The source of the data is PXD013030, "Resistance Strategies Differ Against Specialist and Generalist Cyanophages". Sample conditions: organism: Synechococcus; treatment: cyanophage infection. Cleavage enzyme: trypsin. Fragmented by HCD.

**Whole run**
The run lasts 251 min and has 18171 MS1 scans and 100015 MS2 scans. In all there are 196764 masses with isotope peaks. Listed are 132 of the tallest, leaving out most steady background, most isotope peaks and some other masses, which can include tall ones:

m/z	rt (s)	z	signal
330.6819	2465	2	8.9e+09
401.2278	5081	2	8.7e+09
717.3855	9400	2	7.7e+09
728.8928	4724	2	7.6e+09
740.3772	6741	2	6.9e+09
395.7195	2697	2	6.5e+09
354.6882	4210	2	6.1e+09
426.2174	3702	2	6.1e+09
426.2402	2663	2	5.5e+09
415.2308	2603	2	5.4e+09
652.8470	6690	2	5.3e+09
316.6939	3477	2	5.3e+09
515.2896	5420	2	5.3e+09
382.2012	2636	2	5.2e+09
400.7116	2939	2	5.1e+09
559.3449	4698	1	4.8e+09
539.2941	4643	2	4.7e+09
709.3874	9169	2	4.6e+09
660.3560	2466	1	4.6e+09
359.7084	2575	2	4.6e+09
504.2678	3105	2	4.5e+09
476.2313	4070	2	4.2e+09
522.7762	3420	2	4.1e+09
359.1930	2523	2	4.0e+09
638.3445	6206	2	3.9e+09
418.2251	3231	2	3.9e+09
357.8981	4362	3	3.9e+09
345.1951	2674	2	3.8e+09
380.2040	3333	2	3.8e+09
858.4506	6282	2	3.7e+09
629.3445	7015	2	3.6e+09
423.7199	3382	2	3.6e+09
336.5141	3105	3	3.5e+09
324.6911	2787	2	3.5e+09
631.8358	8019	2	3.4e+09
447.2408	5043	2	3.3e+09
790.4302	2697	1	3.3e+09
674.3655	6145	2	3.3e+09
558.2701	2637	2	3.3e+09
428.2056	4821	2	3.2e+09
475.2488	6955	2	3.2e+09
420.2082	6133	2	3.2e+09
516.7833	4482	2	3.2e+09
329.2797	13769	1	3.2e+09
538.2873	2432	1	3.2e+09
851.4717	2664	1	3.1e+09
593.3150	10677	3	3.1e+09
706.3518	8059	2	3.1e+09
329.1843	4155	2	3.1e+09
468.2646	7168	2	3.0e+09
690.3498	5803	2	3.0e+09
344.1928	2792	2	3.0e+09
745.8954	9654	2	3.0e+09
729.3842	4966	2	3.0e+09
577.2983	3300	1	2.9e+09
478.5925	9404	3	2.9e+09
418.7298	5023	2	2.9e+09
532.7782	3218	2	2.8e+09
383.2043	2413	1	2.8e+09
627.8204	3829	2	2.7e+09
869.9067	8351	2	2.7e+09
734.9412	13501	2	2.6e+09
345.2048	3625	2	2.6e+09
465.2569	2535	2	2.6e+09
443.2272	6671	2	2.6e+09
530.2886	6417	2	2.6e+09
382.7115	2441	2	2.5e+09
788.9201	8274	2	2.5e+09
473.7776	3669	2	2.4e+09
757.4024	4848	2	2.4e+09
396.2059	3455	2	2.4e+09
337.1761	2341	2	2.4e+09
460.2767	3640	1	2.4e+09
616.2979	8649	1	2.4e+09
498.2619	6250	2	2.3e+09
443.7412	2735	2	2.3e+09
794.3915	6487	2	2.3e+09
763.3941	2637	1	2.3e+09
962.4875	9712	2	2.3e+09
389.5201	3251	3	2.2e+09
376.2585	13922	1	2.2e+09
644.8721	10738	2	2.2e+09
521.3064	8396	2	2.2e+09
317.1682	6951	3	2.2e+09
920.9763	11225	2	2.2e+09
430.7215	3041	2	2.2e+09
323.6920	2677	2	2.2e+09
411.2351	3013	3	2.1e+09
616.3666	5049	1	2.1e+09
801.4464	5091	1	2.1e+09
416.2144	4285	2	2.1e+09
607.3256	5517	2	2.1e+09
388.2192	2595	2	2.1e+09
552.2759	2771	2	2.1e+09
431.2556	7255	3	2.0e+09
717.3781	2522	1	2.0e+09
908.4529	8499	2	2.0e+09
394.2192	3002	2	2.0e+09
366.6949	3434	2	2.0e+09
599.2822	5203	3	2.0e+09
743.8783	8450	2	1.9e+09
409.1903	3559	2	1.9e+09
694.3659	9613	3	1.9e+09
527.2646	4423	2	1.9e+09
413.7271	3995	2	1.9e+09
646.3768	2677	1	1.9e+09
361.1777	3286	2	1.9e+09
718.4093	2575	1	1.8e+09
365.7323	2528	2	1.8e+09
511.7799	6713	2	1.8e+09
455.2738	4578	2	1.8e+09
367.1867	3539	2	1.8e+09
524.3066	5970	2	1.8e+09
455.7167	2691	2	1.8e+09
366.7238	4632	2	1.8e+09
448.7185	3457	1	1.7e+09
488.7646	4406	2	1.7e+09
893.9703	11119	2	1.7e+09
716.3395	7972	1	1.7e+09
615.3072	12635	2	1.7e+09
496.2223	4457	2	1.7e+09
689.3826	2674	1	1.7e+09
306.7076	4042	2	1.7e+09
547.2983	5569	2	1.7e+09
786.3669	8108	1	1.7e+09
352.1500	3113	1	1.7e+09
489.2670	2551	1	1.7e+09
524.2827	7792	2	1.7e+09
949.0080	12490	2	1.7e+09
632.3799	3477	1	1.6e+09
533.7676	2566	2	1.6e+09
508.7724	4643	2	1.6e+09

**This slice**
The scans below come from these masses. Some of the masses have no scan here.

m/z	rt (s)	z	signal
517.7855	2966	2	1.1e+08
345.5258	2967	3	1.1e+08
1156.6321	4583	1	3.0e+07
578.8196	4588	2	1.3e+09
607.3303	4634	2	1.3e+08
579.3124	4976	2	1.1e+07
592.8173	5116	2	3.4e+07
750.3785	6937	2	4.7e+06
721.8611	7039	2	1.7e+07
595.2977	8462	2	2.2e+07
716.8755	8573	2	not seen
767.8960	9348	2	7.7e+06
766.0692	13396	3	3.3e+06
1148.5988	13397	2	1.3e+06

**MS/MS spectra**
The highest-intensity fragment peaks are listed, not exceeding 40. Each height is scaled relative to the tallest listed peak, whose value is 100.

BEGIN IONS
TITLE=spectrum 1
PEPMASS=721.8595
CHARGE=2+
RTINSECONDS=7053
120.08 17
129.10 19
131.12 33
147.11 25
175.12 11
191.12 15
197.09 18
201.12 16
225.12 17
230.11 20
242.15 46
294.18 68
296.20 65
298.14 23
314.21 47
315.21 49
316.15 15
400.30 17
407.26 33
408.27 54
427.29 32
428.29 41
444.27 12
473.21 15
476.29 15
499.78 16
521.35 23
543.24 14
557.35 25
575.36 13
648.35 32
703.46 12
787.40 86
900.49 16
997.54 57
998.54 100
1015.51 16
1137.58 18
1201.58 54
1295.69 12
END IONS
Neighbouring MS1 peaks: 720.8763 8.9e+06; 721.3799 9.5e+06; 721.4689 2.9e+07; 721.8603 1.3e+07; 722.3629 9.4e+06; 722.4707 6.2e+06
Identified fragments:
mz,ion
147.11,y_1 +K
787.40,y_7
900.49,y_8 +I
1015.51,y_9 +D
1201.58,y_11 +GE
242.15,b_2 +LQ
543.24,b_5 +GED
129.10,y_1-18
201.12,y_2-17
1137.58,y_11-64
225.12,b_2-17
473.21,int PLM(ox)D
Peptide call: LQGEDIPLM(ox)DPAK
Match confidence: 0.90

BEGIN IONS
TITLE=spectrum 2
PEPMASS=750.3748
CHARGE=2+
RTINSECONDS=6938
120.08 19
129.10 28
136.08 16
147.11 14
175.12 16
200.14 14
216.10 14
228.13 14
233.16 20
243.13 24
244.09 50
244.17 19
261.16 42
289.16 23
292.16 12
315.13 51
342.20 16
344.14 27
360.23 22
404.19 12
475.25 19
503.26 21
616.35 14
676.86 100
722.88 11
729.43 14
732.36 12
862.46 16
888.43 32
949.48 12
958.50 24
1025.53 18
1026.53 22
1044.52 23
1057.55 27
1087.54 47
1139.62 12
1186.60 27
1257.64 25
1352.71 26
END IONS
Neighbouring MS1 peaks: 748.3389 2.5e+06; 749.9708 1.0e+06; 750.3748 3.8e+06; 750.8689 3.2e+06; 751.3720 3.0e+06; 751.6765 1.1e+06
Identified fragments:
mz,ion
147.11,y_1 +K
244.17,y_2 +P
1057.55,y_10
344.14,b_3 +DDL
129.10,y_1-18
136.08,immonium Y
Peptide call: DDLVGQYVGHTAPK
Match confidence: 0.45
Probably co-isolated: NEAVENDLIVDNR (2+, m/z 750.86): y_1 175.12, b_2 244.09, y_2 289.16, b_3 315.13, y_3 404.19, y_4 503.26, y_5 616.35, y_6 729.43, y_8 958.50, y_9 1087.54, y_10 1186.60, y_11 1257.64

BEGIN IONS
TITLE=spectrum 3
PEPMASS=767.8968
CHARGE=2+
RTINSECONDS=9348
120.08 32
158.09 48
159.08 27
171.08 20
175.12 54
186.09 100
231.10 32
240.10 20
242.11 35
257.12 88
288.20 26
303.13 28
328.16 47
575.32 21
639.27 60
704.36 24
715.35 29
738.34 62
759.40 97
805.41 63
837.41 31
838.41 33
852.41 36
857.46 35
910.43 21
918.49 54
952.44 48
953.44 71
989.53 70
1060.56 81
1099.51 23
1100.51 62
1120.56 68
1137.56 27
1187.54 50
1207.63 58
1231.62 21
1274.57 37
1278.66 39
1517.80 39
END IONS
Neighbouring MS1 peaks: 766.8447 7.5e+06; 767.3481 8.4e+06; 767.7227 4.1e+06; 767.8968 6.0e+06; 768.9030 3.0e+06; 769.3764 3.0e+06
Identified fragments:
mz,ion
175.12,y_1 +R
288.20,y_2 +I
575.32,y_5 +TGE
704.36,y_6 +E
805.41,y_7 +T
918.49,y_8 +L
989.53,y_9 +A
1060.56,y_10 +A
1207.63,y_11 +F
1278.66,y_12 +A
186.09,b_2 +NA
257.12,b_3 +A
328.16,b_4 +A
240.10,b_3-17
158.09,a_2
231.10,int TE
120.08,immonium F
Peptide call: NAAAFAALTETGEIR
Match confidence: 0.99
Probably co-isolated: ASTSSFDVVSDFDR (2+, m/z 766.85): b_2 159.08, y_5 639.27, y_6 738.34, y_7 837.41, y_8 952.44, y_9 1099.51

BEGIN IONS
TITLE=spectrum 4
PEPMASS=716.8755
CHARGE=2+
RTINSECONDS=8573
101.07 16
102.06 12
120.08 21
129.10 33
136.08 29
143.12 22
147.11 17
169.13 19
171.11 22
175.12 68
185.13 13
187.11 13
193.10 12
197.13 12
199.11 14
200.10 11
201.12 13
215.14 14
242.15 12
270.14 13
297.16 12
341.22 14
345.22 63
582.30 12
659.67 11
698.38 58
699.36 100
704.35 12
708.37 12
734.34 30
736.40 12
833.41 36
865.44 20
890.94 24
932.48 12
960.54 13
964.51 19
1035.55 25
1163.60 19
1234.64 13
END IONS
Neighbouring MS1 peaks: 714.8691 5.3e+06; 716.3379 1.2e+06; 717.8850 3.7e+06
Identified fragments:
mz,ion
175.12,y_1 +R
736.40,y_6
865.44,y_7 +E
964.51,y_8 +V
1035.55,y_9 +A
1163.60,y_10 +Q
582.30,y_10(2+)
1234.64,y_11 +A
199.11,b_2 +TP
270.14,b_3 +A
171.11,a_2
242.15,a_3
708.37,p-17(2+)
297.16,int PAQ
101.07,immonium Q
102.06,immonium E
136.08,immonium Y
Peptide call: TPAQAVEYGLIDR
Match confidence: 0.99

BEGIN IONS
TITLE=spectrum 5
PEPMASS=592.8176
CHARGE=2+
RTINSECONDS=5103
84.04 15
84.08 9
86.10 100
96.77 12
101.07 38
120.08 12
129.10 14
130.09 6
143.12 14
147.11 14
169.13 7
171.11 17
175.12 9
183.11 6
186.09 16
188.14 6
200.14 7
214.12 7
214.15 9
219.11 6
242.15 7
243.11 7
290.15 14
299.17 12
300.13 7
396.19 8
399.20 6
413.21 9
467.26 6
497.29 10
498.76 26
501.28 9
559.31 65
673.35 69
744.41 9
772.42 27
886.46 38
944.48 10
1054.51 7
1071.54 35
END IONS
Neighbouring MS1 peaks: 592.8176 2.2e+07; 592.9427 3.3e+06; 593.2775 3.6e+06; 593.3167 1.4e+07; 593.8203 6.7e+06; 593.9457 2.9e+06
Identified fragments:
mz,ion
147.11,y_1 +K
559.31,y_5
673.35,y_6 +N
772.42,y_7 +V
886.46,y_8 +N
1071.54,y_10 +GQ
171.11,b_2 +IG
299.17,b_3 +Q
413.21,b_4 +N
129.10,y_1-18
130.09,y_1-17
498.76,y_9-18(2+)
1054.51,y_10-17
396.19,b_4-17
143.12,a_2
186.09,int GQ
214.12,int NV
243.11,int QN
300.13,int GQN
399.20,int GQNV
84.04,immonium Q-17
84.08,immonium K-17
86.10,immonium L/I
101.07,immonium Q
Peptide call: IGQNVNPSS(fo)IK
Match confidence: 0.45
Could also be: IGQNVNPS(fo)SIK 0.45

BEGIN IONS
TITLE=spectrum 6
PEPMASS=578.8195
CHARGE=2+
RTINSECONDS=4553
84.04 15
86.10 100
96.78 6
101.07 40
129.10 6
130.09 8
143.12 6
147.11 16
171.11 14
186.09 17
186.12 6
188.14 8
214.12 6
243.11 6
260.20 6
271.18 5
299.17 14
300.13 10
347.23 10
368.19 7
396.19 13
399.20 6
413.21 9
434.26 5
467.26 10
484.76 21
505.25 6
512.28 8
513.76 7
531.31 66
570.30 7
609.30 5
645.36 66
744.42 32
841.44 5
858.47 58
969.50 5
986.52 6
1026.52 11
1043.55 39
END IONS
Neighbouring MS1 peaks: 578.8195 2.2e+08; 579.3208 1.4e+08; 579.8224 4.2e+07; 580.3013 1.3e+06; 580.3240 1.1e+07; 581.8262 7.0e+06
Identified fragments:
mz,ion
147.11,y_1 +K
260.20,y_2 +I
347.23,y_3 +S
434.26,y_4 +S
531.31,y_5 +P
645.36,y_6 +N
744.42,y_7 +V
858.47,y_8 +N
986.52,y_9 +Q
1043.55,y_10 +G
171.11,b_2 +IG
299.17,b_3 +Q
413.21,b_4 +N
512.28,b_5 +V
129.10,y_1-18
130.09,y_1-17
841.44,y_8-17
969.50,y_9-17
484.76,y_9-18(2+)
1026.52,y_10-17
513.76,y_10-17(2+)
396.19,b_4-17
609.30,b_6-17
143.12,a_2
271.18,a_3
570.30,p-17(2+)
186.09,int GQ
186.12,int NV-28
214.12,int NV
243.11,int QN
300.13,int GQN
399.20,int GQNV
84.04,immonium Q-17
86.10,immonium L/I
101.07,immonium Q
Peptide call: IGQNVNPSSIK
Match confidence: 0.99

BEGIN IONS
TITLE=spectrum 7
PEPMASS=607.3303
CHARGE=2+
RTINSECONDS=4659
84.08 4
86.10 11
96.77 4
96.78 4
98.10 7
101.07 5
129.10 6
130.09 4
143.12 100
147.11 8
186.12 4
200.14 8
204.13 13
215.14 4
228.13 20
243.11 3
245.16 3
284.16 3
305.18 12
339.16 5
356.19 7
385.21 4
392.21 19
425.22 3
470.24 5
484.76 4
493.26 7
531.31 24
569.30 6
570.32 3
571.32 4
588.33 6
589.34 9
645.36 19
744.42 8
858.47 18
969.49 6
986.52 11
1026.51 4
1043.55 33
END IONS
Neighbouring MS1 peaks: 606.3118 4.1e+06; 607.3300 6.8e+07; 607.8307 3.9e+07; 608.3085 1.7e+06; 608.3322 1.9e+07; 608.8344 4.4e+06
Relative to scan 6, this peptide measures about 57.02 Da heavier. Shared peaks include scan 6's y_1, y_5, y_6, y_7, y_8, y_9 and y_10. Shifted by that mass: that scan's b_2 to 228.13, b_3 to 356.19, b_4 to 470.24, b_5 to 569.30.
Identified fragments:
mz,ion
147.11,y_1 +K
531.31,y_5
645.36,y_6 +N
744.42,y_7 +V
858.47,y_8 +N
986.52,y_9 +Q
1043.55,y_10 +G
228.13,b_2 +(cam)-IG
356.19,b_3 +Q
470.24,b_4 +N
569.30,b_5 +V
129.10,y_1-18
130.09,y_1-17
969.49,y_9-17
484.76,y_9-18(2+)
1026.51,y_10-17
339.16,b_3-17
143.12,a_1
200.14,a_2
243.11,int QN
385.21,int PSSI
425.22,int NVNP
84.08,immonium K-17
86.10,immonium L/I
101.07,immonium Q
Peptide call: (cam)-IGQNVNPSSIK
Match confidence: 0.80

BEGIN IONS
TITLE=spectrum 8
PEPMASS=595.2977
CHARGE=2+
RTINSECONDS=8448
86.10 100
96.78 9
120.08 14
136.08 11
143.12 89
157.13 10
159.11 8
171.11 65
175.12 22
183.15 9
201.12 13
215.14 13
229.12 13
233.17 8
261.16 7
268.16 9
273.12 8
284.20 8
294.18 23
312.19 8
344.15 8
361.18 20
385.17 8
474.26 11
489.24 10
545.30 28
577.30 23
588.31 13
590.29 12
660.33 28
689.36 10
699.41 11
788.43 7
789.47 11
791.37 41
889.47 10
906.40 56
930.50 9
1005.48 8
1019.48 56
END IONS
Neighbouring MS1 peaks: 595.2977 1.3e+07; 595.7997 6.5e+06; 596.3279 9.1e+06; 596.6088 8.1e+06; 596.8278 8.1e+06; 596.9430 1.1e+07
Identified fragments:
mz,ion
175.12,y_1 +R
361.18,y_3 +GE
474.26,y_4 +L
545.30,y_5 +A
660.33,y_6 +D
791.37,y_7 +M
906.40,y_8 +D
1019.48,y_9 +L
171.11,b_2 +AV
284.20,b_3 +L
344.15,y_3-17
143.12,a_2
201.12,int LD-28
229.12,int LD
86.10,immonium L/I
Peptide call: AVLDMDALGER
Match confidence: 0.99

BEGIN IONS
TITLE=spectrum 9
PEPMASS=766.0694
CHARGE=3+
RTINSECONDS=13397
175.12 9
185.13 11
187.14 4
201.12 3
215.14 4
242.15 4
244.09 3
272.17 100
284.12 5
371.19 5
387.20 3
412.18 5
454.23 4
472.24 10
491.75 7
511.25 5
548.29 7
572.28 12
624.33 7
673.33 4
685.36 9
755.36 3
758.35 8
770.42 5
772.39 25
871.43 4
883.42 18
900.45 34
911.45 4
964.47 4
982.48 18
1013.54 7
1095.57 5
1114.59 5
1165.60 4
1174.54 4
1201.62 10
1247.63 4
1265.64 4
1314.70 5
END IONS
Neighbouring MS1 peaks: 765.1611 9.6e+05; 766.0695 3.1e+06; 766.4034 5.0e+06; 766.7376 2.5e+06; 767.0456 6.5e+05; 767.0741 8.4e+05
Identified fragments:
mz,ion
175.12,y_1 +R
272.17,y_2 +P
387.20,y_3 +D
572.28,y_5 +NA
685.36,y_6 +L
772.39,y_7 +S
900.45,y_8 +Q
1013.54,y_9 +I
1114.59,y_10 +T
1201.62,y_11 +S
1314.70,y_12 +L
185.13,b_2 +LA
371.19,b_4 +AD
472.24,b_5 +T
755.36,b_8 +PAD
883.42,b_9 +Q
982.48,b_10 +V
1095.57,b_11 +L
454.23,b_5-18
964.47,b_10-18
1265.64,b_13-18
187.14,int TI-28
201.12,int LS
215.14,int TI
242.15,int IQ
244.09,int DQ
284.12,int PAD
412.18,int PADQ
511.25,int PADQV
624.33,int PADQVL
Peptide call: LAADTPADQVLSTIQSLNADPR
Match confidence: 0.90

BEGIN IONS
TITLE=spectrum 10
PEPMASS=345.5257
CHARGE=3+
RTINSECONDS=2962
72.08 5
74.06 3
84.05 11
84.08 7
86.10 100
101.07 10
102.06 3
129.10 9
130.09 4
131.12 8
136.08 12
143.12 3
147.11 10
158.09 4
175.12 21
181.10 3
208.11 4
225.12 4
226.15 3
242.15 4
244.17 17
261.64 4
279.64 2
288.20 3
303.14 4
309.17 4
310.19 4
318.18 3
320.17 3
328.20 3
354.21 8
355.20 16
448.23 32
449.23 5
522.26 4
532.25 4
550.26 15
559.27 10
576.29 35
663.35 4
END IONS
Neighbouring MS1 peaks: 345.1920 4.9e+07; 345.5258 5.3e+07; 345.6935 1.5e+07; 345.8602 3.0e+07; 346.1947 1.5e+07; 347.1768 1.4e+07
Identified fragments:
mz,ion
147.11,y_1 +K
74.06,y_1(2+)
244.17,y_2 +P
320.17,b_2 +YR
550.26,b_4 +ET
663.35,b_5 +I
129.10,y_1-18
130.09,y_1-17
226.15,y_2-18
354.21,y_3-18
355.20,y_3-17
303.14,b_2-17
532.25,b_4-18
522.26,a_4
242.15,int IQ
84.05,immonium E-18
84.08,immonium K-17
86.10,immonium L/I
101.07,immonium Q
102.06,immonium E
136.08,immonium Y
Peptide call: YRETIQPK
Match confidence: 0.99

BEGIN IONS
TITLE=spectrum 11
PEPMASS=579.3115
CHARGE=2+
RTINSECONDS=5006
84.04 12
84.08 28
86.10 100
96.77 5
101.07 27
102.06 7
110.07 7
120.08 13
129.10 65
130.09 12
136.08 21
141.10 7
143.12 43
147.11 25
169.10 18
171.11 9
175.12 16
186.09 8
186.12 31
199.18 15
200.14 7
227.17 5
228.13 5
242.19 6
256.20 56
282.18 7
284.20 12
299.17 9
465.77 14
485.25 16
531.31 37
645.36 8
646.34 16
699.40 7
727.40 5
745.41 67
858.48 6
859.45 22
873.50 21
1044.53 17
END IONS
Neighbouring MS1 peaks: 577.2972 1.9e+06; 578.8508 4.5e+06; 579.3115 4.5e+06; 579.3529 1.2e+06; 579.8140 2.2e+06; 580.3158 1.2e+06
Compared with scan 6, this peptide measures about 0.98 Da heavier. Shared peaks include scan 6's b_2, b_3, y_1 and y_5. Shifted by that mass: that scan's y_6 to 646.34, y_7 to 745.41, y_8 to 859.45, y_10 to 1044.53.
Identified fragments:
mz,ion
147.11,y_1 +K
531.31,y_5
646.34,y_6 +N(deam)
745.41,y_7 +V
859.45,y_8 +N
1044.53,y_10 +GQ
171.11,b_2 +IG
299.17,b_3 +Q
129.10,y_1-18
130.09,y_1-17
242.19,y_2-18
727.40,y_7-18
485.25,y_9-18(2+)
143.12,a_2
186.09,int GQ
84.04,immonium Q-17
84.08,immonium K-17
86.10,immonium L/I
101.07,immonium Q
Peptide call: IGQNVN(deam)PSSIK
Match confidence: 0.98

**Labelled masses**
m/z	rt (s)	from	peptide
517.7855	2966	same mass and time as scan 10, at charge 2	YRETIQPK
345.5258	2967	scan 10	YRETIQPK
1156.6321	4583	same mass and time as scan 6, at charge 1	IGQNVNPSSIK
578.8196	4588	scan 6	IGQNVNPSSIK
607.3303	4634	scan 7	(cam)-IGQNVNPSSIK (uncertain)
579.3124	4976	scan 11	IGQNVN(deam)PSSIK
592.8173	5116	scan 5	IGQNVNPSS(fo)IK (site uncertain)
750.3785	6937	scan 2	DDLVGQYVGHTAPK (only a guess)
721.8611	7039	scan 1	LQGEDIPLM(ox)DPAK
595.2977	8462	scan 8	AVLDMDALGER
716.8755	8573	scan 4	TPAQAVEYGLIDR
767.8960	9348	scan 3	NAAAFAALTETGEIR
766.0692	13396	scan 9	LAADTPADQVLSTIQSLNADPR
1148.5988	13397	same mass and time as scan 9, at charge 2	LAADTPADQVLSTIQSLNADPR